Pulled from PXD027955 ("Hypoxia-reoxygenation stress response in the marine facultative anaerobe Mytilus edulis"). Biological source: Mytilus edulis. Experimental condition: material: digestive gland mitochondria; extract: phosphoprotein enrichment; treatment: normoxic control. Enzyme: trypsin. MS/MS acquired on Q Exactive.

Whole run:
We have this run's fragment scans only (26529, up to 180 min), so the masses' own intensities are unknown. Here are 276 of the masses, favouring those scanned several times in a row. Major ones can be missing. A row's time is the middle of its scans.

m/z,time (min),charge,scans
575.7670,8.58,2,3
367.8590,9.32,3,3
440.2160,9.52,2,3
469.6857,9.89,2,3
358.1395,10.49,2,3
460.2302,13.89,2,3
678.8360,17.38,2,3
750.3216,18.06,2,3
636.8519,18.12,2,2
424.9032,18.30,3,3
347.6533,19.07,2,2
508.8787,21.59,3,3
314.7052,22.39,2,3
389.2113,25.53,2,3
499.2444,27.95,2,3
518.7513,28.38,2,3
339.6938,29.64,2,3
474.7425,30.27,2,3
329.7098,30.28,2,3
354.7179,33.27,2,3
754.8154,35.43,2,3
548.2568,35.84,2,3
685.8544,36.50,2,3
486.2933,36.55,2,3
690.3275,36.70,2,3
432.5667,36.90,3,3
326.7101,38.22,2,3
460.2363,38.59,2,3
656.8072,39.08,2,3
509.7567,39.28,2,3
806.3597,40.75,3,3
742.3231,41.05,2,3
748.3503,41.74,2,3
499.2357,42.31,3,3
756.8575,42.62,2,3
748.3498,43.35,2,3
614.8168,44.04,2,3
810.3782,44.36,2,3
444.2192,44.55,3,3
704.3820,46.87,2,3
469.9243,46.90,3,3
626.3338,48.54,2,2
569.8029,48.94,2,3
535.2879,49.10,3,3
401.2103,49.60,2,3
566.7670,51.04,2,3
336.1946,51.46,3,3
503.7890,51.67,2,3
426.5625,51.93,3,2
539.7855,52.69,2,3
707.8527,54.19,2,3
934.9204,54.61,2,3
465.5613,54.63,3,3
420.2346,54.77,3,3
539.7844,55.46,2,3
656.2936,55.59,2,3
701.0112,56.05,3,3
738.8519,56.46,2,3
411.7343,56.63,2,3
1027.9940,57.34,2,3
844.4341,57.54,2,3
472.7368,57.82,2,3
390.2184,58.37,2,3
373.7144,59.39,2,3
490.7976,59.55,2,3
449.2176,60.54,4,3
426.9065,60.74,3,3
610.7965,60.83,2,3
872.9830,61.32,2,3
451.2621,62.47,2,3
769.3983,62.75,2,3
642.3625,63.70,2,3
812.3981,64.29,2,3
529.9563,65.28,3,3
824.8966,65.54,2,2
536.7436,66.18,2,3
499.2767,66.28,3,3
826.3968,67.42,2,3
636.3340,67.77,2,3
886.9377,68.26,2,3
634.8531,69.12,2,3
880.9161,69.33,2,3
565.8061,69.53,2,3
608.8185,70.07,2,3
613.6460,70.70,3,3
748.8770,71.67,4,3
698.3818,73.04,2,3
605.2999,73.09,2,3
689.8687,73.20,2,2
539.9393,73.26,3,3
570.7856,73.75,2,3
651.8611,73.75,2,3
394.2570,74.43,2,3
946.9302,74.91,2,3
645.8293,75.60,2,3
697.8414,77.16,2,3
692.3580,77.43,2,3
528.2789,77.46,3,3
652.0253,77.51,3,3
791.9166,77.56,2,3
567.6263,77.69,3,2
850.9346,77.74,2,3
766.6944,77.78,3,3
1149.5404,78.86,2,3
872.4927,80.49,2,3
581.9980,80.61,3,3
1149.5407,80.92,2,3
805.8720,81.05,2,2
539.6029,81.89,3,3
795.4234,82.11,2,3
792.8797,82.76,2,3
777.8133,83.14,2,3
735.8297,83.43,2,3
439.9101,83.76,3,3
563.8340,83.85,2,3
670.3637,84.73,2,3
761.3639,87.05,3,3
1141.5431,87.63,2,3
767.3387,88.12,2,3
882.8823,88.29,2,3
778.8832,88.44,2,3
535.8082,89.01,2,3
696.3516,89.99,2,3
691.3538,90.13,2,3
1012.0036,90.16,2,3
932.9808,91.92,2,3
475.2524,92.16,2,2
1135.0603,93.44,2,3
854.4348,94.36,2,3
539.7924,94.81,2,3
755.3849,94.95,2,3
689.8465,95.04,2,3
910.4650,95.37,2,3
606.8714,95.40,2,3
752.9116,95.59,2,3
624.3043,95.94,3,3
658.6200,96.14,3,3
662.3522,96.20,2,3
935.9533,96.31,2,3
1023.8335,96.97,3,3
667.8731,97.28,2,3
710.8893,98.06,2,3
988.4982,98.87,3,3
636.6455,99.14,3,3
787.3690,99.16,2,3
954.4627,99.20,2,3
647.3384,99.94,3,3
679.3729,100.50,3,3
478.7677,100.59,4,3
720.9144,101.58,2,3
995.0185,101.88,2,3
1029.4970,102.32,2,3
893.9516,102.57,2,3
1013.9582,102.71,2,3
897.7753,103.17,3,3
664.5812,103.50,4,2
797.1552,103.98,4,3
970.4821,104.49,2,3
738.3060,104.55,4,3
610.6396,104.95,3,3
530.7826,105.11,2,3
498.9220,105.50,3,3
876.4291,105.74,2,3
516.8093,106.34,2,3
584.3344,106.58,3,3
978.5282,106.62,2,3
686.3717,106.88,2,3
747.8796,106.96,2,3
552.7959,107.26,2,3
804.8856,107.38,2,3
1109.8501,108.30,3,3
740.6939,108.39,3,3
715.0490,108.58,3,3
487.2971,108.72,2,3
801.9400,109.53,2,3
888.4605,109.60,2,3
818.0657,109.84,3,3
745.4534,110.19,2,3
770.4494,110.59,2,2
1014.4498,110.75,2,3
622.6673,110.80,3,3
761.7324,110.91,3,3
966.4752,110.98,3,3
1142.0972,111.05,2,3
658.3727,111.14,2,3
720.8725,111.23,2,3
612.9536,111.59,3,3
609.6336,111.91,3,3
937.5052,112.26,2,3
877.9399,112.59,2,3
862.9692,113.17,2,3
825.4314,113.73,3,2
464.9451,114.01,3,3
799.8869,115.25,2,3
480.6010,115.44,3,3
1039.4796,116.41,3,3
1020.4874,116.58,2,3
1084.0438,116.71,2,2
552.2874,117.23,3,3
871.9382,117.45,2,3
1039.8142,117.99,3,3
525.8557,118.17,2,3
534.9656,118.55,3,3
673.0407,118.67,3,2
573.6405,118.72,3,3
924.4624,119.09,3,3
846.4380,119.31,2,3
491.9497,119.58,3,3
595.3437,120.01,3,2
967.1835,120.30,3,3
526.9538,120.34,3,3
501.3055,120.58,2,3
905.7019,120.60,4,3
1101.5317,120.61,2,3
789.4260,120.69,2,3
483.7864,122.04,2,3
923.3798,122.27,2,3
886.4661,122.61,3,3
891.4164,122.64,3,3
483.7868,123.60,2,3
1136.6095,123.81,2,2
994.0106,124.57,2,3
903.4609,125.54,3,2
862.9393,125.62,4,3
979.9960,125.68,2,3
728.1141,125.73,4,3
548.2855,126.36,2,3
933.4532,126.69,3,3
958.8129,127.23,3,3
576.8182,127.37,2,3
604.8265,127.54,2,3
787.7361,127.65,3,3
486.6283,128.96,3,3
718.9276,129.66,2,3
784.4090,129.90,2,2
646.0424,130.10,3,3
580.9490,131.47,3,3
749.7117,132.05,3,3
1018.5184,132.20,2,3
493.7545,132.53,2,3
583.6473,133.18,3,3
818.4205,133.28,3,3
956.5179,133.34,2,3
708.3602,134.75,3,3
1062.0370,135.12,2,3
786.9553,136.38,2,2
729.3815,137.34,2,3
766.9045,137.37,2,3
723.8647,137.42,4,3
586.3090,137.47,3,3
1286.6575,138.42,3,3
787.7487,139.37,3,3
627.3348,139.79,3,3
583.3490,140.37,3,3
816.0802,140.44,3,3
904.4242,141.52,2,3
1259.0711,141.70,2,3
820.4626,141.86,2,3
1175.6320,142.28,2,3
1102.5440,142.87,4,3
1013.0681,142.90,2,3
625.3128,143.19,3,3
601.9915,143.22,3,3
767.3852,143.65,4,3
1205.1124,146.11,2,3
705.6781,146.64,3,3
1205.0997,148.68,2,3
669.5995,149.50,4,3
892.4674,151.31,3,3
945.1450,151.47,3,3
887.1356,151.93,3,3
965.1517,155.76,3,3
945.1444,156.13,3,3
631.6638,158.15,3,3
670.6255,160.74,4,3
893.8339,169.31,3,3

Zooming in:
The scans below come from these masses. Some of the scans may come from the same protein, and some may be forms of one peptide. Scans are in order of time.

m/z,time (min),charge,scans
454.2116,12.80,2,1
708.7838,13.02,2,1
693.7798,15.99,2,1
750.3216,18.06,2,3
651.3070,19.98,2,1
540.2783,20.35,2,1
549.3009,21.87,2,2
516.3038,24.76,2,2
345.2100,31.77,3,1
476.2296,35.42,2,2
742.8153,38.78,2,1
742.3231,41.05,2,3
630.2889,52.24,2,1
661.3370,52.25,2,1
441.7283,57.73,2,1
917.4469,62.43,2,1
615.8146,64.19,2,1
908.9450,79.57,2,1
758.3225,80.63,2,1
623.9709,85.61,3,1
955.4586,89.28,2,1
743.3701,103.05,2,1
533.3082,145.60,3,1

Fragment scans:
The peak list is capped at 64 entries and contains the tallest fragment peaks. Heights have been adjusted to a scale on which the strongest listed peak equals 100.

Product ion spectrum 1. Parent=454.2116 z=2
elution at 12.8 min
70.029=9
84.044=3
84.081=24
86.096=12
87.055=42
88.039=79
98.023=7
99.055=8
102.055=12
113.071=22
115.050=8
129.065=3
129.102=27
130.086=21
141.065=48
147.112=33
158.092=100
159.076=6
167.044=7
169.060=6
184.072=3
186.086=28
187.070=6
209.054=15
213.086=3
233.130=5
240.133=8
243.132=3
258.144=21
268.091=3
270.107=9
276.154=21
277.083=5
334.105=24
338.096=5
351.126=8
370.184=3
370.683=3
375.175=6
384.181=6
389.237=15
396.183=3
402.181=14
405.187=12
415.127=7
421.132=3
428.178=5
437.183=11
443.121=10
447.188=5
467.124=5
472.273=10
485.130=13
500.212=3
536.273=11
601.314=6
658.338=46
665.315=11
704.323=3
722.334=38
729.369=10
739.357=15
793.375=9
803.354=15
Best match: NAGEM[Oxidation]IEK [very high]
From: F-ATPase gamma subunit (MEDL_4040, A0A8S3PYB2)
Peak labels: imm. E-H2O = 84.044, imm. K-NH3 = 84.081, imm. L/I = 86.096, a1 = 87.055, imm. E = 102.055, y1-H2O = 129.102, y1-NH3 = 130.086, y1 = 147.112, a2 = 158.092, b2-NH3 = 169.060, b2 = 186.086, y2-H2O = 258.144, y2 = 276.154, internal GEM[Oxidation] = 334.105, y3 = 389.237, internal GEM[Oxidation]I = 447.188, y4-CH4SO = 472.273, y4 = 536.273, y5-CH4SO = 601.314, y6-CH4SO = 658.338, y5 = 665.315, y6-H2O = 704.323, y6 = 722.334, y7 = 793.375

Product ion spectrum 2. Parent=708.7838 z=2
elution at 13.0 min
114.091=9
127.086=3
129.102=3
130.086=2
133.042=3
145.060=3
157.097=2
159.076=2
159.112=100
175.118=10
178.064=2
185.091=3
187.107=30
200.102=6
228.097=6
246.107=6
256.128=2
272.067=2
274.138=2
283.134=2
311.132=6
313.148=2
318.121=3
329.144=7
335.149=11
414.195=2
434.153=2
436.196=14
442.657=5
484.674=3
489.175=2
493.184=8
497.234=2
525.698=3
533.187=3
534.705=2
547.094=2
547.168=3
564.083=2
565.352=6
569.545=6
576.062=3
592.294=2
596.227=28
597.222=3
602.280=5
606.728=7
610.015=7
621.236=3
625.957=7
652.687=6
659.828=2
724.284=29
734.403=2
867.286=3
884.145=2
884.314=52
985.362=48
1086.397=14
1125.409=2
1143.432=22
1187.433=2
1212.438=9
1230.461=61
Best match: SVSGTTC[Carbamidomethyl]QC[Carbamidomethyl]TC[Carbamidomethyl]R [very high]
From: Fibropellin-3,Sushi, von Willebrand factor type A, EGF and pentraxin domain-containing protein 1 (MEDL_18896, A0A8S3R9B3)
Peak labels: imm. C(cam) = 133.042, internal SG = 145.060, internal GT = 159.076, a2 = 159.112, y1 = 175.118, b2 = 187.107, internal SGT-H2O = 228.097, internal SGT = 246.107, b3-H2O = 256.128, b3 = 274.138, b4-H2O = 313.148, y2-NH3 = 318.121, y2 = 335.149, b5-H2O = 414.195, y6-NH3^2+ = 434.153, y3 = 436.196, y6^2+ = 442.657, y7-NH3^2+ = 484.674, y7^2+ = 493.184, y8-H2O^2+ = 534.705, y4 = 596.227, y10-H2O^2+ = 606.728, y5 = 724.284, y6-NH3 = 867.286, y6 = 884.314, y7 = 985.362, y8 = 1086.397, y9-H2O = 1125.409, y9 = 1143.432, y10-H2O = 1212.438, y10 = 1230.461

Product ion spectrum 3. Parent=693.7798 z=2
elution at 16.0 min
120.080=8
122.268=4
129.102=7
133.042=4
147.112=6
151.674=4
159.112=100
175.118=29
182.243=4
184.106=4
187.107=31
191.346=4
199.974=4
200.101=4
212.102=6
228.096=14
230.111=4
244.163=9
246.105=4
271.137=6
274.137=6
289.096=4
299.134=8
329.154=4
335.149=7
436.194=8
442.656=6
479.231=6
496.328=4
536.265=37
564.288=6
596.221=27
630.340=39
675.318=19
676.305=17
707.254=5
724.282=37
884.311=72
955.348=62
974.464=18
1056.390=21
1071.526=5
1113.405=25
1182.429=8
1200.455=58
Best match: SVSGTAC[Carbamidomethyl]QC[Carbamidomethyl]TC[Carbamidomethyl]R [very high]
From: Fibropellin-3,Sushi, von Willebrand factor type A, EGF and pentraxin domain-containing protein 1 (MEDL_18896, A0A8S3R9B3)
Peak labels: imm. C(cam) = 133.042, a2 = 159.112, y1 = 175.118, b2 = 187.107, internal GTA-H2O = 212.102, internal SGT-H2O = 228.096, internal GTA = 230.111, internal SGT = 246.105, b3 = 274.137, internal C[Carbamidomethyl]Q = 289.096, y2 = 335.149, y3 = 436.194, y6^2+ = 442.656, y4 = 596.221, y5-NH3 = 707.254, y5 = 724.282, y6 = 884.311, y7 = 955.348, y8 = 1056.390, y9 = 1113.405, y10-H2O = 1182.429, y10 = 1200.455

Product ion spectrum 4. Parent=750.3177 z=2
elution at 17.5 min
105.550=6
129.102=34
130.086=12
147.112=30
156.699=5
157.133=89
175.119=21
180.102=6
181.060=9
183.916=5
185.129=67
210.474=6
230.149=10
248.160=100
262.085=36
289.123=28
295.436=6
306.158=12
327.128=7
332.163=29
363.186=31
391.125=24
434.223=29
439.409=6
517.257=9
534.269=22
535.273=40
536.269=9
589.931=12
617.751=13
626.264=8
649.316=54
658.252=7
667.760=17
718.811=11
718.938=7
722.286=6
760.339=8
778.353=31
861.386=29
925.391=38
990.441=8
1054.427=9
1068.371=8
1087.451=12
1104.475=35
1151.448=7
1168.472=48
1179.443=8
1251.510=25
Best match: AIM[Oxidation]NEM[Oxidation]ENTADTK [very high]
From: F-ATPase gamma subunit (MEDL_4040, A0A8S3PYB2)
Peak labels: y1-H2O = 129.102, y1-NH3 = 130.086, y1 = 147.112, a2 = 157.133, b2 = 185.129, y2-H2O = 230.149, y2 = 248.160, internal M[Oxidation]N = 262.085, b3 = 332.163, y3 = 363.186, internal M[Oxidation]NE = 391.125, y4 = 434.223, y5-H2O = 517.257, y5 = 535.273, y6 = 649.316, y11^2+ = 658.252, b6 = 722.286, y7-H2O = 760.339, y7 = 778.353, y8-CH4SO = 861.386, y8 = 925.391, y9-CH4SO = 990.441, y9 = 1054.427, y10-CH4SO = 1104.475, y10-NH3 = 1151.448, y10 = 1168.472, y11-CH4SO = 1251.510

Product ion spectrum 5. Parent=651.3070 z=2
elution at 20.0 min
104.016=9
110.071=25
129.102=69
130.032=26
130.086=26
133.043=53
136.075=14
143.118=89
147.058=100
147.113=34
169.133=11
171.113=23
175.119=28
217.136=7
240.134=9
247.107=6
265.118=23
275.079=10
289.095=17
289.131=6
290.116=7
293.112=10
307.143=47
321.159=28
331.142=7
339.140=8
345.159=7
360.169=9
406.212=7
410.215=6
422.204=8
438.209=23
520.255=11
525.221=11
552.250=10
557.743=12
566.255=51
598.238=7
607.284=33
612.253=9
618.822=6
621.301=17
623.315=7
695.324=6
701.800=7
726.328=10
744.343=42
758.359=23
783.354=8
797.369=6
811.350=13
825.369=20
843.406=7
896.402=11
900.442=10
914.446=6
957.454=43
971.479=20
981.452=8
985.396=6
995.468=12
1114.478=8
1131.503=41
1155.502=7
Best match: GLC[Propionamide]GGVHSNVC[Carbamidomethyl]K [high]
From: F-ATPase gamma subunit (MEDL_4040, A0A8S3PYB2)
Peak labels: imm. H = 110.071, y1-H2O = 129.102, y1-NH3 = 130.086, imm. C(cam) = 133.043, a2 = 143.118, y1 = 147.113, b2 = 171.113, internal C[Propionamide]GG = 289.095, y2-H2O = 289.131, y2-NH3 = 290.116, y2 = 307.143, internal HSN = 339.140, b3 = 345.159, y3 = 406.212, internal VHSN = 438.209, y4 = 520.255, y10-NH3^2+ = 557.743, y10^2+ = 566.255, y5 = 607.284, b7 = 695.324, y6-H2O = 726.328, y6 = 744.343, y7 = 843.406, b9 = 896.402, y8 = 900.442, y9 = 957.454, b10 = 995.468, y10-NH3 = 1114.478, y10 = 1131.503, b11 = 1155.502

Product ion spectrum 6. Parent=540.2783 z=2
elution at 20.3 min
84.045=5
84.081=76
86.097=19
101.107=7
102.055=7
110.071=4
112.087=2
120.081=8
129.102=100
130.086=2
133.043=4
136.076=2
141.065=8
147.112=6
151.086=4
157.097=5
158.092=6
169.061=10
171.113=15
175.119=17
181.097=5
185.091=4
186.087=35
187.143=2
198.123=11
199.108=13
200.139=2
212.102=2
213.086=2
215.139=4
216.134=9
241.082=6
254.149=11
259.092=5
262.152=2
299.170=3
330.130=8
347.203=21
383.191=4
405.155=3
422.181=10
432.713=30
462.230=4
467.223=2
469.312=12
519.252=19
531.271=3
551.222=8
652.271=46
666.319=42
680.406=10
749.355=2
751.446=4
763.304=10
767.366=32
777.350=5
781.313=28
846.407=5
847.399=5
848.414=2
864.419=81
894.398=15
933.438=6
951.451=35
Best match: KSPTFGDATR [very high]
From: F-ATPase gamma subunit (MEDL_4040, A0A8S3PYB2)
Peak labels: imm. K-NH3 = 84.081, a1 = 101.107, imm. R-NH3 = 112.087, imm. F = 120.081, internal SP-CO = 157.097, y1-NH3 = 158.092, y1 = 175.119, internal SP = 185.091, b2-H2O = 198.123, b2-NH3 = 199.108, b2 = 216.134, y3 = 347.203, y8^2+ = 432.713, y4 = 462.230, y9-H2O^2+ = 467.223, y5 = 519.252, prec-H2O^2+ = 531.271, y6 = 666.319, y7-H2O = 749.355, y7 = 767.366, y8-H2O = 846.407, y8-NH3 = 847.399, y8 = 864.419, y9-H2O = 933.438, y9 = 951.451

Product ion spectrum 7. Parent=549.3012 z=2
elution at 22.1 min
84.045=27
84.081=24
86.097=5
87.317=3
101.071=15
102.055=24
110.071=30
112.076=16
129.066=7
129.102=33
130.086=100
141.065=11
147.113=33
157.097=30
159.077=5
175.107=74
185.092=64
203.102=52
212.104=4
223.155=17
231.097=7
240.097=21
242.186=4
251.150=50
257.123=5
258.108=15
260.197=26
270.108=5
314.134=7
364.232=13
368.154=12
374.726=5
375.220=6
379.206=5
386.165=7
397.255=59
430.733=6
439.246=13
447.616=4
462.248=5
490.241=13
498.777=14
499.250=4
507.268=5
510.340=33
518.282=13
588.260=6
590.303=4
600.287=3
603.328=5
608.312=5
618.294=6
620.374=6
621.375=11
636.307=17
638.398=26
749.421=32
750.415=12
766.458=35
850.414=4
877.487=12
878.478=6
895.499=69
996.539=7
Best match: TTEQQIHLK [very high]
From: F-ATPase gamma subunit (MEDL_4040, A0A8S3PYB2)
Peak labels: imm. E-H2O = 84.045, imm. K-NH3 = 84.081, imm. L/I = 86.097, imm. Q = 101.071, imm. E = 102.055, imm. H = 110.071, y1-H2O = 129.102, y1-NH3 = 130.086, y1 = 147.113, a2 = 175.107, b2-H2O = 185.092, b2 = 203.102, internal IH-CO = 223.155, internal TE = 231.097, internal EQ-H2O = 240.097, y2-H2O = 242.186, internal IH = 251.150, internal QQ = 257.123, internal EQ = 258.108, y2 = 260.197, b3-H2O = 314.134, internal IHL = 364.232, internal EQQ-H2O = 368.154, y6-NH3^2+ = 375.220, internal QIH = 379.206, internal EQQ = 386.165, y3 = 397.255, y7-H2O^2+ = 439.246, y8^2+ = 498.777, internal EQQI = 499.250, internal QQIH = 507.268, y4 = 510.340, b5 = 588.260, y5-NH3 = 621.375, y5 = 638.398, y6 = 766.458, y7-H2O = 877.487, y7-NH3 = 878.478, y7 = 895.499, y8 = 996.539

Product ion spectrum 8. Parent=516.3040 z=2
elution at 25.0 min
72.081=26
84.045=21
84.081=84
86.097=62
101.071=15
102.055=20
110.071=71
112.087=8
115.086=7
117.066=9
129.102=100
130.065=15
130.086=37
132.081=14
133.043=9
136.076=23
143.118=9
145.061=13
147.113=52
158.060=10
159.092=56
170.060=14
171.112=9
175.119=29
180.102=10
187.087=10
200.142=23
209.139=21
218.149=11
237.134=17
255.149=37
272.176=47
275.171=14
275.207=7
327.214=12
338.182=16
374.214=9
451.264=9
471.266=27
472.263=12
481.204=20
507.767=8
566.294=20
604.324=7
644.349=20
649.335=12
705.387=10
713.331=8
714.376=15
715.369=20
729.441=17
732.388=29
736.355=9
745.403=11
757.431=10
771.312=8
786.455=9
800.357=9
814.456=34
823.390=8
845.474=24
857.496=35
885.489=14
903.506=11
Best match: VARPYGLGAK [very high]
From: F-ATPase gamma subunit (MEDL_4040, A0A8S3PYB2)
Peak labels: imm. V = 72.081, imm. K-NH3 = 84.081, imm. L/I = 86.097, imm. R-NH3 = 112.087, y1-H2O = 129.102, y1-NH3 = 130.086, imm. Y = 136.076, a2 = 143.118, y1 = 147.113, b2 = 171.112, y2 = 218.149, y3 = 275.171, b3 = 327.214, b6 = 644.349, y7 = 705.387, a7 = 729.441, b7 = 757.431, a8 = 786.455, b8 = 814.456, a9 = 857.496, b9 = 885.489

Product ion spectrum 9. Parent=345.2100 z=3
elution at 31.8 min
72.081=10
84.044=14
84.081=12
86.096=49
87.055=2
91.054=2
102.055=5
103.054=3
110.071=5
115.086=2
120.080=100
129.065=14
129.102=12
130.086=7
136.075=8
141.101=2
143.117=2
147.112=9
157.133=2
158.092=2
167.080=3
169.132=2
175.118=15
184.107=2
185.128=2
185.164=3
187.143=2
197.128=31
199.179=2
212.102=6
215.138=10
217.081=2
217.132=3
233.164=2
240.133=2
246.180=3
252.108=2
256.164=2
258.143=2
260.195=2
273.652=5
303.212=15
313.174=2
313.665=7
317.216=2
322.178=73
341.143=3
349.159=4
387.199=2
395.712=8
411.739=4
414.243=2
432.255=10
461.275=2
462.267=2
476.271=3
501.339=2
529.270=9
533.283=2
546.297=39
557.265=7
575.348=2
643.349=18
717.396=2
Best match: APNHLALAVK [high]
From: long-chain-fatty-acid--CoA ligase (MEDL_51885, A0A8S3UBC2)
Peak labels: imm. V = 72.081, imm. K-NH3 = 84.081, imm. L/I = 86.096, imm. N = 87.055, imm. H = 110.071, y1-H2O = 129.102, y1-NH3 = 130.086, a2 = 141.101, y1 = 147.112, y2 = 246.180, b5-H2O^2+ = 258.143, y3 = 317.216, y5 = 501.339, b5 = 533.283, b7 = 717.396

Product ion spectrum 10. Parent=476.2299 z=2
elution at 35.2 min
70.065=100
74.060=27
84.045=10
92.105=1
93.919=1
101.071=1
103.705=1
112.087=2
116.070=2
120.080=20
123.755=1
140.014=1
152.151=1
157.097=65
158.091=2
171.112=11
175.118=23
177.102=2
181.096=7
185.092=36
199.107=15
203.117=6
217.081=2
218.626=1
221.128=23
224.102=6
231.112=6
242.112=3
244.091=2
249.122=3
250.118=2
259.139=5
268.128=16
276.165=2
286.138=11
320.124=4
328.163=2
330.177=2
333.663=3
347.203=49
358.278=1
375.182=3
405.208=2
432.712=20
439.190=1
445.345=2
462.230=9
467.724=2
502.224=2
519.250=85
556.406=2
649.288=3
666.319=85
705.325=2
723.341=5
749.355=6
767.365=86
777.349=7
Compared with scan 6, the neutral mass is about 128.10 Da lighter. Shared peaks include scan 6's y1, y3, y4, y5, y6, y7 and y8^2+.
Best match: SPTFGDATR [very high]
From: F-ATPase gamma subunit (MEDL_4040, A0A8S3PYB2)
Peak labels: imm. P = 70.065, imm. T = 74.060, imm. R-NH3 = 112.087, imm. F = 120.080, a2 = 157.097, y1-NH3 = 158.091, internal PT-CO = 171.112, y1 = 175.118, internal PT-H2O = 181.096, b2 = 185.092, internal PT = 199.107, internal TF-CO = 221.128, internal TF-H2O = 231.112, internal GDA = 244.091, internal TF = 249.122, y2-NH3 = 259.139, b3-H2O = 268.128, y2 = 276.165, b3 = 286.138, internal FGD = 320.124, y3-NH3 = 330.177, y6^2+ = 333.663, y3 = 347.203, y7-H2O^2+ = 375.182, y8^2+ = 432.712, y4 = 462.230, y5-NH3 = 502.224, y5 = 519.250, y6-NH3 = 649.288, y6 = 666.319, y7-H2O = 749.355, y7 = 767.365

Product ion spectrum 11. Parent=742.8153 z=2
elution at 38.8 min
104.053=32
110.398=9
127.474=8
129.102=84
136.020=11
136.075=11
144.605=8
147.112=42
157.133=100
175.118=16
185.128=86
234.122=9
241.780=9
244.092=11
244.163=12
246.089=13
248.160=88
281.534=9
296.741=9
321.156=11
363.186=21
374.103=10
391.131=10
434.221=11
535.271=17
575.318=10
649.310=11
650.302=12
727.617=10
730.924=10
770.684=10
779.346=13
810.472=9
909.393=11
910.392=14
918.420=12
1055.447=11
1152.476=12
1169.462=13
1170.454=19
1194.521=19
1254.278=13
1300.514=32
Compared with scan 4, the neutral mass is about 15.00 Da lighter. Shared peaks include that scan's b2, y1, y2, y3, y4 and y5.
Best match: AIMNEM[Oxidation]EN[Deamidated]TADTK [high]
From: F-ATPase gamma subunit (MEDL_4040, A0A8S3PYB2)
Peak labels: imm. M = 104.053, y1-H2O = 129.102, y1 = 147.112, a2 = 157.133, b2 = 185.128, internal NE = 244.092, internal MN = 246.089, y2 = 248.160, y3 = 363.186, y4 = 434.221, y5 = 535.271, y6 = 650.302, y7 = 779.346, y10 = 1169.462, y11 = 1300.514

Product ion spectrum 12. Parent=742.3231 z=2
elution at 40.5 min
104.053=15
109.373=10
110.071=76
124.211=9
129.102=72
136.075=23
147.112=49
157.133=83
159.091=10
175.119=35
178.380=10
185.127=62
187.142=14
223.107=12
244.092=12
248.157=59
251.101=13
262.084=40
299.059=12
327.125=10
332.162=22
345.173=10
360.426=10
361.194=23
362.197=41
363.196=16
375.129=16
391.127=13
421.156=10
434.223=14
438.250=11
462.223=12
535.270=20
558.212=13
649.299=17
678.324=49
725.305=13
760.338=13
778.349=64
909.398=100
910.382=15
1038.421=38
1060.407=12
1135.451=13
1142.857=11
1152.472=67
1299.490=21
Against scan 4, this peptide measures about 15.99 Da lighter. Shared peaks include that scan's b2, b3, y1, y2, y4, y5 and y7. Shifted by that mass: that scan's y8 to 909.398, y9 to 1038.421, y10 to 1152.472.
Best match: AIM[Oxidation]NEMENTADTK [very high]
From: F-ATPase gamma subunit (MEDL_4040, A0A8S3PYB2)
Peak labels: imm. M = 104.053, y1-H2O = 129.102, y1 = 147.112, a2 = 157.133, b2 = 185.127, internal NE = 244.092, y2 = 248.157, internal M[Oxidation]N = 262.084, b3 = 332.162, y3-H2O = 345.173, internal NEM = 375.129, internal M[Oxidation]NE = 391.127, y4 = 434.223, y5 = 535.270, b5-NH3 = 558.212, y6 = 649.299, y7-H2O = 760.338, y7 = 778.349, y8 = 909.398, y9 = 1038.421, y10-NH3 = 1135.451, y10 = 1152.472, y11 = 1299.490

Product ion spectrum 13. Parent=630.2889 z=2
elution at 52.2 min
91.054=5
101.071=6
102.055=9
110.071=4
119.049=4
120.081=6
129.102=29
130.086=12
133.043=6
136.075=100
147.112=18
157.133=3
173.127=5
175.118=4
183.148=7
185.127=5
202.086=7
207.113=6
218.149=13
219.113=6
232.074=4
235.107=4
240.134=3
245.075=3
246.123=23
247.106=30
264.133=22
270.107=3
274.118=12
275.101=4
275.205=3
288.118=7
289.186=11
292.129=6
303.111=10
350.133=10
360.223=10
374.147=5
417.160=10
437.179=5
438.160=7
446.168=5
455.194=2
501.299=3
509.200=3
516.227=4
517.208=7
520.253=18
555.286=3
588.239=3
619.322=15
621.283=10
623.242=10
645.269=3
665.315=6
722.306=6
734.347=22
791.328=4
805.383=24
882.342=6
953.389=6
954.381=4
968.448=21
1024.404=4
Best match: QYYADVC[Carbamidomethyl]AAAK [very high]
From: long-chain-fatty-acid--CoA ligase (MEDL_51885, A0A8S3UBC2)
Peak labels: a1 = 101.071, y1-H2O = 129.102, y1-NH3 = 130.086, imm. C(cam) = 133.043, imm. Y = 136.075, y1 = 147.112, internal YA-CO = 207.113, y2 = 218.149, internal C[Carbamidomethyl]A = 232.074, internal YA = 235.107, a2 = 264.133, b2-H2O = 274.118, b2-NH3 = 275.101, y3 = 289.186, b2 = 292.129, internal C[Carbamidomethyl]AA = 303.111, internal YAD = 350.133, y4 = 360.223, internal C[Carbamidomethyl]AAA = 374.147, b3-H2O = 437.179, b3-NH3 = 438.160, internal ADVC[Carbamidomethyl] = 446.168, b3 = 455.194, b4-NH3 = 509.200, y5 = 520.253, y6 = 619.322, prec-H2O^2+ = 621.283, b5-H2O = 623.242, b6-H2O = 722.306, y7 = 734.347, y8 = 805.383, b7-H2O = 882.342, y9 = 968.448

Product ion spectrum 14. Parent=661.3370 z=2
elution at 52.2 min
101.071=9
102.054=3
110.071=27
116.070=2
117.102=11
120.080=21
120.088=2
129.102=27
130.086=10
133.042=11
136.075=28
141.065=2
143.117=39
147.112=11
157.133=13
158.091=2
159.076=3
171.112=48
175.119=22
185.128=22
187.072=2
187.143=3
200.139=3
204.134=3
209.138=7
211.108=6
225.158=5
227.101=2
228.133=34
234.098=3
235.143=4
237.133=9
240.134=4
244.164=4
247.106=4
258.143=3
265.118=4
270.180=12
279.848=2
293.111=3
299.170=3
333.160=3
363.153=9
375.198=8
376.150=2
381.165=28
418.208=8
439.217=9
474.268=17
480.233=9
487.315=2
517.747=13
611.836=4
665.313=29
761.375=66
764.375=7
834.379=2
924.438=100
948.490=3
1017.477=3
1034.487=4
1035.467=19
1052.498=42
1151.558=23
Best match: AVVQYTGEVAER [high]
From: long-chain-fatty-acid--CoA ligase (MEDL_51885, A0A8S3UBC2)
Peak labels: imm. Q = 101.071, imm. E = 102.054, imm. Y = 136.075, internal TG-H2O = 141.065, a2 = 143.117, y1-NH3 = 158.091, internal TG = 159.076, b2 = 171.112, y1 = 175.119, internal GE = 187.072, internal VQ-CO = 200.139, internal VQ = 228.133, internal YT-H2O = 247.106, internal YT = 265.118, b3 = 270.180, y3 = 375.198, y4 = 474.268, y9-H2O^2+ = 517.747, y7 = 761.375, y8 = 924.438, y9-H2O = 1034.487, y9-NH3 = 1035.467, y9 = 1052.498, y10 = 1151.558

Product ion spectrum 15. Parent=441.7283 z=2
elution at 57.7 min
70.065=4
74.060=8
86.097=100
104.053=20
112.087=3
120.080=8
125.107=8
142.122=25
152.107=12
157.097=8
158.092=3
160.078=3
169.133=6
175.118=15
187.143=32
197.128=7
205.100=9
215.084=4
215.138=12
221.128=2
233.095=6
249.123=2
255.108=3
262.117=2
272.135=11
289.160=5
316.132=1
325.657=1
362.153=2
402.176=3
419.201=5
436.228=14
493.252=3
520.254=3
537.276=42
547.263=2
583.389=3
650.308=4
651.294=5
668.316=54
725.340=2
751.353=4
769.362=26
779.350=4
Best match: LTMTFNR [very high]
From: F-ATPase gamma subunit (MEDL_4040, A0A8S3PYB2)
Peak labels: imm. T = 74.060, imm. L/I = 86.097, imm. M = 104.053, imm. R-NH3 = 112.087, imm. F = 120.080, y1-NH3 = 158.092, y1 = 175.118, a2 = 187.143, b2-H2O = 197.128, internal TM-CO = 205.100, internal TM-H2O = 215.084, b2 = 215.138, internal TF-CO = 221.128, internal TM = 233.095, internal TF = 249.123, internal FN = 262.117, y2-NH3 = 272.135, y2 = 289.160, y5-H2O^2+ = 325.657, y3-NH3 = 419.201, y3 = 436.228, y4-NH3 = 520.254, y4 = 537.276, y5-H2O = 650.308, y5-NH3 = 651.294, y5 = 668.316, y6-H2O = 751.353, y6 = 769.362

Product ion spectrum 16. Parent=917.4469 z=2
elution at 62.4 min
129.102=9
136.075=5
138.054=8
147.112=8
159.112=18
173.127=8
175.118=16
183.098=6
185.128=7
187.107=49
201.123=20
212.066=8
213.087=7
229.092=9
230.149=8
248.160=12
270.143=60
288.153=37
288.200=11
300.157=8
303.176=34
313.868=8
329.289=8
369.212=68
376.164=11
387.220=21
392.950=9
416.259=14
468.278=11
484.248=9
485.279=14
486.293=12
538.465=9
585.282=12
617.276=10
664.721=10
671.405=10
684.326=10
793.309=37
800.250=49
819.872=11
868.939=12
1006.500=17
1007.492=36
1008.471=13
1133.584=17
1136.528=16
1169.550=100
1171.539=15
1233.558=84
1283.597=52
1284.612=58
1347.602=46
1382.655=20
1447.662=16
Best match: SVTVVNPEDNM[Oxidation]NTIAGR at M+1 [very high]
From: procollagen-lysine 5-dioxygenase (MEDL_38229, A0A8S3T3L8)
Peak labels: a2 = 159.112, internal VT-CO = 173.127, y1 = 175.118, internal IA = 185.128, b2 = 187.107, internal VT = 201.123, b3-H2O = 270.143, b3 = 288.153, y3 = 303.176, b4-H2O = 369.212, b4 = 387.220, y4 = 416.259, b5-H2O = 468.278, b5 = 486.293, y11-CH4SO^2+ = 585.282, y11^2+ = 617.276, y11-CH4SO = 1169.550, y11 = 1233.558, y12-CH4SO = 1283.597, y12 = 1347.602, y13-CH4SO = 1382.655

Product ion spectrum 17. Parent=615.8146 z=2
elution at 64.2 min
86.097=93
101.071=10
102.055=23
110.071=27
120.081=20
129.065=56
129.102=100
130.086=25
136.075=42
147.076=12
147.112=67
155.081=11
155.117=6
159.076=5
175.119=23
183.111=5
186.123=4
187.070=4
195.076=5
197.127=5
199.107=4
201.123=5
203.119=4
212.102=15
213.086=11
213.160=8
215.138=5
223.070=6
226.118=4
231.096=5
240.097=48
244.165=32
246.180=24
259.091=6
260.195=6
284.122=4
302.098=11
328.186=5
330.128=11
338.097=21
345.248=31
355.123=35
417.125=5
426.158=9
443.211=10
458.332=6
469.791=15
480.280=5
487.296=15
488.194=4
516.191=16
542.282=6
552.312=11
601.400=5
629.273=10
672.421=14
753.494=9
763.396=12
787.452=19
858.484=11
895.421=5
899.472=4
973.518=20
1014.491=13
Best match: EQDADDVIVVK [very high]
From: histone deacetylase (MEDL_27653, A0A8S3RYE1)
Peak labels: imm. L/I = 86.097, imm. Q = 101.071, a1 = 102.055, y1-H2O = 129.102, y1-NH3 = 130.086, y1 = 147.112, internal DA-CO = 159.076, internal DA = 187.070, internal VI = 213.160, b2-H2O = 240.097, y2 = 246.180, internal DAD = 302.098, internal DVI = 328.186, internal DDV = 330.128, y3 = 345.248, b3-H2O = 355.123, internal DADD = 417.125, b4-H2O = 426.158, internal DDVI = 443.211, y4 = 458.332, y10-H2O^2+ = 542.282, y6 = 672.421, y7 = 787.452, y8 = 858.484, y9 = 973.518

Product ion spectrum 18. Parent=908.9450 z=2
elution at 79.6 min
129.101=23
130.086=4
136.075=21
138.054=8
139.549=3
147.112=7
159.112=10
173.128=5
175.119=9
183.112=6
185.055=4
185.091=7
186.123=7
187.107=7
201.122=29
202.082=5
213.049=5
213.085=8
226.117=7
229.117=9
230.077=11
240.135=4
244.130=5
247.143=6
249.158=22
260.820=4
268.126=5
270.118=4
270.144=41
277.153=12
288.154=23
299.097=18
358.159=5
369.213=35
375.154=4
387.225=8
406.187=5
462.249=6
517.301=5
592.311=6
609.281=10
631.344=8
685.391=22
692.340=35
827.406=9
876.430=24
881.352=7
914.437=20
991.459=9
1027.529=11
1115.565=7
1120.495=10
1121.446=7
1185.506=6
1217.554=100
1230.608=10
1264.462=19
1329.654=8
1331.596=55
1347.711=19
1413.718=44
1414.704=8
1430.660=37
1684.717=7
Best match: SVTVVNPEDNMNTIAGR [very high]
From: procollagen-lysine 5-dioxygenase (MEDL_38229, A0A8S3T3L8)
Peak labels: a2 = 159.112, internal VT-CO = 173.128, y1 = 175.119, internal VT-H2O = 183.112, b2 = 187.107, internal VT = 201.122, internal DN-CO = 202.082, internal DN = 230.077, b3-H2O = 270.144, b3 = 288.154, b4-H2O = 369.213, b4 = 387.225, y5 = 517.301, y11^2+ = 609.281, y6 = 631.344, y8 = 876.430, y9 = 991.459, y10 = 1120.495, y11 = 1217.554, y12 = 1331.596, y13 = 1430.660

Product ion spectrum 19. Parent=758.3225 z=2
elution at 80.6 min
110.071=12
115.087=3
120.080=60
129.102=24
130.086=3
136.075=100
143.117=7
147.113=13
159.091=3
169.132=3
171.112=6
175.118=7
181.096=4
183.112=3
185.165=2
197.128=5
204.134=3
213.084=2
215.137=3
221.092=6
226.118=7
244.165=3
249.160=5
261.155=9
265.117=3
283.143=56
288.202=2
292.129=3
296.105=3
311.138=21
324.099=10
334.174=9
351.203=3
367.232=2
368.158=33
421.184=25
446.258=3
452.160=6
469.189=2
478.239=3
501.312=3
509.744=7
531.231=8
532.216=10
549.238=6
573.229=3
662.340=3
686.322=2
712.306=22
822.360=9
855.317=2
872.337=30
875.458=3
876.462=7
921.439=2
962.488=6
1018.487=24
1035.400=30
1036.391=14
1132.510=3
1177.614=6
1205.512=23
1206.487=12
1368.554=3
Best match: FYGLYC[Carbamidomethyl]YQC[Carbamidomethyl]GGK [very high]
From: PIP5K (MEDL_25884, A0A8S3RTT8)
Peak labels: imm. F = 120.080, y1-H2O = 129.102, y1-NH3 = 130.086, imm. Y = 136.075, internal GL-CO = 143.117, y1 = 147.113, internal GL = 171.112, y2 = 204.134, internal YG = 221.092, y3 = 261.155, a2 = 283.143, internal YQ = 292.129, internal YC[Carbamidomethyl]-CO = 296.105, b2 = 311.138, internal YC[Carbamidomethyl] = 324.099, internal YGL = 334.174, b3 = 368.158, y4 = 421.184, internal C[Carbamidomethyl]YQ = 452.160, y5-NH3 = 532.216, y5 = 549.238, y6 = 712.306, y7-NH3 = 855.317, y7 = 872.337, y8 = 1035.400, y10 = 1205.512, y11 = 1368.554

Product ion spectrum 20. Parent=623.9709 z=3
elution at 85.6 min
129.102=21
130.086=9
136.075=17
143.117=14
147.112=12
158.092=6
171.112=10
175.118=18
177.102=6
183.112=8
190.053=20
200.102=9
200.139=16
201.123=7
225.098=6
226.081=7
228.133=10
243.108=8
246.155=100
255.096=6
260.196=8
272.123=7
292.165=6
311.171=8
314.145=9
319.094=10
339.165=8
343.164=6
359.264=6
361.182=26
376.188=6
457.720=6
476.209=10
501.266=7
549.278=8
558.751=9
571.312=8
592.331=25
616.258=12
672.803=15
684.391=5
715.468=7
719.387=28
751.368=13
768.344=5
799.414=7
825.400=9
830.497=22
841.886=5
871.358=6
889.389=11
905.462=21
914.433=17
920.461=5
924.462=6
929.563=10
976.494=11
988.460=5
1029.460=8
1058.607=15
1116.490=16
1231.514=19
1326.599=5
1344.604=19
Best match: VAQNILDSDYKFDN[Deamidated]AR [very high]
From: F-ATPase gamma subunit (MEDL_4040, A0A8S3PYB2)
Peak labels: imm. Y = 136.075, a2 = 143.117, y1-NH3 = 158.092, b2 = 171.112, y1 = 175.118, internal AQ = 200.102, internal NI-CO = 200.139, internal NI = 228.133, internal QN = 243.108, y2 = 246.155, internal YK = 292.165, internal AQN = 314.145, y3 = 361.182, y6^2+ = 376.188, y7^2+ = 457.720, y4 = 476.209, y9^2+ = 558.751, y10^2+ = 616.258, y11^2+ = 672.803, y6 = 751.368, y14-NH3^2+ = 841.886, y7 = 914.433, y8 = 1029.460, y9 = 1116.490, y10 = 1231.514, y11-H2O = 1326.599, y11 = 1344.604

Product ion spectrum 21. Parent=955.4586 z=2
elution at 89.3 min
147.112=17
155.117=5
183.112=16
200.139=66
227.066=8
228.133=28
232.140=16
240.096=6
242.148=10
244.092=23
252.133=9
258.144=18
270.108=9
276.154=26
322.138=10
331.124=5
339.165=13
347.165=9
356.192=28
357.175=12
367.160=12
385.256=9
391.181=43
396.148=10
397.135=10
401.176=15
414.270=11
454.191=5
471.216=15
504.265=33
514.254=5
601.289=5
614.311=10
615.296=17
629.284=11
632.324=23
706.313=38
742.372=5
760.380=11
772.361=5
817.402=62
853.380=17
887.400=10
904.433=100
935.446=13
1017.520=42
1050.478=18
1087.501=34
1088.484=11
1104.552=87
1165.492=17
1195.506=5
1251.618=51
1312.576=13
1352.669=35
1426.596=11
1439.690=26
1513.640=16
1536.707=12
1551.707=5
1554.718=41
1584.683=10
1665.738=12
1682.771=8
Best match: NLQDSTFSLSGQQIDEK [very high]
From: dihydropyrimidinase (MEDL_35967, A0A8S3SMY3)
Peak labels: y1 = 147.112, a2 = 200.139, b2 = 228.133, internal LQ = 242.148, internal QD = 244.092, y2-H2O = 258.144, y2 = 276.154, internal QDS = 331.124, b3-NH3 = 339.165, b3 = 356.192, internal LQD = 357.175, y3 = 391.181, internal SGQQ = 401.176, b4-NH3 = 454.191, b4 = 471.216, y4 = 504.265, y5-H2O = 614.311, y5-NH3 = 615.296, y5 = 632.324, y6-H2O = 742.372, y6 = 760.380, y7 = 817.402, y8-NH3 = 887.400, y8 = 904.433, y9 = 1017.520, y10 = 1104.552, y11 = 1251.618, y12 = 1352.669, y13 = 1439.690, y14-H2O = 1536.707, y14 = 1554.718, y15-NH3 = 1665.738, y15 = 1682.771
Likely also present: GPGDASNFDDYEEEPLR/2 at m/z 955.91, with y3 = 385.256, y7 = 935.446, y8 = 1050.478, y9 = 1165.492, y12 = 1513.640, y13 = 1584.683

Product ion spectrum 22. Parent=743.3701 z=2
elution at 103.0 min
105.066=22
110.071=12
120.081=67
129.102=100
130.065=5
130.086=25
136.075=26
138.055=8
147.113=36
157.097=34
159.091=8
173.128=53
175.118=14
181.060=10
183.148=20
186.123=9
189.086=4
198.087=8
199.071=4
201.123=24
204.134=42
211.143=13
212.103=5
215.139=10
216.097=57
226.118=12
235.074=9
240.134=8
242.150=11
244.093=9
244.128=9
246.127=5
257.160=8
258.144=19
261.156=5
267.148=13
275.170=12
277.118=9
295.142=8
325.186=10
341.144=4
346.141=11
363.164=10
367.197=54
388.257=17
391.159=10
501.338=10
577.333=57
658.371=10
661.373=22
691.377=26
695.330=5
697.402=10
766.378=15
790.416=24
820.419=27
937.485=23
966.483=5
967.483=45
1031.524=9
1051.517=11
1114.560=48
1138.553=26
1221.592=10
Best match: GVSQFFENPIYGK [very high]
From: Fibropellin-3,Sushi, von Willebrand factor type A, EGF and pentraxin domain-containing protein 1 (MEDL_18896, A0A8S3R9B3)
Peak labels: imm. F = 120.081, a2 = 129.102, y1-NH3 = 130.086, imm. Y = 136.075, y1 = 147.113, b2 = 157.097, internal PI-CO = 183.148, y2-H2O = 186.123, internal SQ-H2O = 198.087, y2 = 204.134, internal PI = 211.143, internal NP = 212.103, internal SQ = 216.097, b3-H2O = 226.118, internal EN = 244.093, b3 = 244.128, internal FF-CO = 267.148, internal FE = 277.118, internal FF = 295.142, internal NPI = 325.186, internal ENP = 341.144, internal SQF = 363.164, y3 = 367.197, internal FEN = 391.159, y5 = 577.333, y6 = 691.377, y7 = 820.419, y8 = 967.483, y9 = 1114.560
Likely also present: SLM[Oxidation]SNFEC[Carbamidomethyl]LLQK/2 at m/z 743.35, with b2 = 201.123, y2 = 275.170, y3 = 388.257, y4 = 501.338, y5 = 661.373, y6 = 790.416, y7 = 937.485, y8 = 1051.517, y9 = 1138.553

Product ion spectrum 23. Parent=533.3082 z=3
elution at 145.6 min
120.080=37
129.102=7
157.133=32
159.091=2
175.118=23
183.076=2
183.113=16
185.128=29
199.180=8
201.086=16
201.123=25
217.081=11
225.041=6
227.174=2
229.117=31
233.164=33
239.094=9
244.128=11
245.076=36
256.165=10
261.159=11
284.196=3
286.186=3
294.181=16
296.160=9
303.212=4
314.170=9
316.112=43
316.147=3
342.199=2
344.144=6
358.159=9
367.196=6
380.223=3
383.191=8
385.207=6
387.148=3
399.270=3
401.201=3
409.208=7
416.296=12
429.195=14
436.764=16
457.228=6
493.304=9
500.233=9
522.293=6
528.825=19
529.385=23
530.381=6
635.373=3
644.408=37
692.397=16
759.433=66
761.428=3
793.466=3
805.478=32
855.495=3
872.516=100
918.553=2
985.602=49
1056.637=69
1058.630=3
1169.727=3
Best match: LDEAIAILDDILKR [very high]
From: C-type lectin domain-containing protein (MEDL_58315, A0A8S3UW01)
Peak labels: internal AI-CO = 157.133, y1 = 175.118, internal EA-H2O = 183.076, internal AI = 185.128, internal IL-CO = 199.180, internal EA = 201.086, a2 = 201.123, internal DE-CO = 217.081, internal IL = 227.174, b2 = 229.117, internal DE = 245.076, internal AIA = 256.165, y2-NH3 = 286.186, internal EAI-H2O = 296.160, y2 = 303.212, internal EAI = 314.170, internal DEA = 316.112, internal ILD = 342.199, internal LDD = 344.144, b3 = 358.159, y6^2+ = 380.223, internal EAIA = 385.207, y3-NH3 = 399.270, a4 = 401.201, y3 = 416.296, b4 = 429.195, y7^2+ = 436.764, internal ILDD = 457.228, y8^2+ = 493.304, y9^2+ = 528.825, y4 = 529.385, y5 = 644.408, y6 = 759.433, y7-NH3 = 855.495, y7 = 872.516, y8 = 985.602, y9 = 1056.637, y10 = 1169.727

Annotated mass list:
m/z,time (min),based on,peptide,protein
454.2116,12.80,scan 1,NAGEM[Oxidation]IEK,F-ATPase gamma subunit (A0A8S3PYB2)
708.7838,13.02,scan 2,SVSGTTC[Carbamidomethyl]QC[Carbamidomethyl]TC[Carbamidomethyl]R,"Fibropellin-3,Sushi, von Willebrand factor type A, EGF and pentraxin domain-containing protein 1 (A0A8S3R9B3)"
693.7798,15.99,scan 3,SVSGTAC[Carbamidomethyl]QC[Carbamidomethyl]TC[Carbamidomethyl]R,"Fibropellin-3,Sushi, von Willebrand factor type A, EGF and pentraxin domain-containing protein 1 (A0A8S3R9B3)"
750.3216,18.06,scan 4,AIM[Oxidation]NEM[Oxidation]ENTADTK,F-ATPase gamma subunit (A0A8S3PYB2)
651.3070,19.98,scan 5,GLC[Propionamide]GGVHSNVC[Carbamidomethyl]K,F-ATPase gamma subunit (A0A8S3PYB2)
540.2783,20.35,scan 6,KSPTFGDATR,F-ATPase gamma subunit (A0A8S3PYB2)
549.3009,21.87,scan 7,TTEQQIHLK,F-ATPase gamma subunit (A0A8S3PYB2)
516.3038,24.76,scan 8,VARPYGLGAK,F-ATPase gamma subunit (A0A8S3PYB2)
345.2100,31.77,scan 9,APNHLALAVK,long-chain-fatty-acid--CoA ligase (A0A8S3UBC2)
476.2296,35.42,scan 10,SPTFGDATR,F-ATPase gamma subunit (A0A8S3PYB2)
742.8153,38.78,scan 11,AIMNEM[Oxidation]EN[Deamidated]TADTK,F-ATPase gamma subunit (A0A8S3PYB2)
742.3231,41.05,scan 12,AIM[Oxidation]NEMENTADTK,F-ATPase gamma subunit (A0A8S3PYB2)
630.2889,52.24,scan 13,QYYADVC[Carbamidomethyl]AAAK,long-chain-fatty-acid--CoA ligase (A0A8S3UBC2)
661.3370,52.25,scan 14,AVVQYTGEVAER,long-chain-fatty-acid--CoA ligase (A0A8S3UBC2)
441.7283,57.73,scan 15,LTMTFNR,F-ATPase gamma subunit (A0A8S3PYB2)
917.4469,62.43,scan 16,SVTVVNPEDNM[Oxidation]NTIAGR at M+1,procollagen-lysine 5-dioxygenase (A0A8S3T3L8)
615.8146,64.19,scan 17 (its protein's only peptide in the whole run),EQDADDVIVVK,histone deacetylase (A0A8S3RYE1) (rests on one peptide)
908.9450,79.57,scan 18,SVTVVNPEDNMNTIAGR,procollagen-lysine 5-dioxygenase (A0A8S3T3L8)
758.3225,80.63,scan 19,FYGLYC[Carbamidomethyl]YQC[Carbamidomethyl]GGK,PIP5K (A0A8S3RTT8)
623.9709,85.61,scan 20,VAQNILDSDYKFDN[Deamidated]AR,F-ATPase gamma subunit (A0A8S3PYB2)
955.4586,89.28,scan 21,NLQDSTFSLSGQQIDEK,dihydropyrimidinase (A0A8S3SMY3)
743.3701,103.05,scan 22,GVSQFFENPIYGK,"Fibropellin-3,Sushi, von Willebrand factor type A, EGF and pentraxin domain-containing protein 1 (A0A8S3R9B3)"
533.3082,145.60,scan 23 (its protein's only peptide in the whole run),LDEAIAILDDILKR,C-type lectin domain-containing protein (A0A8S3UW01) (rests on one peptide)

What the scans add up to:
- Scans 1, 4, 5, 6, 7, 8, 10, 11, 12, 15 and 20: 9 peptides of F-ATPase gamma subunit (MEDL_4040, A0A8S3PYB2). These scans cover residues 58-67, 78-89, 93-105, 135-160, 174-182 and 239-253 of its 273 residues.
- Scans 2, 3 and 22: 3 peptides of Fibropellin-3,Sushi, von Willebrand factor type A, EGF and pentraxin domain-containing protein 1 (MEDL_18896, A0A8S3R9B3). These scans cover residues 49-61, 500-511 and 608-619 of its 1096 residues.
- Scans 9, 13 and 14: 3 peptides of long-chain-fatty-acid--CoA ligase (MEDL_51885, A0A8S3UBC2). These scans cover residues 341-350, 362-372 and 456-467 of its 2675 residues.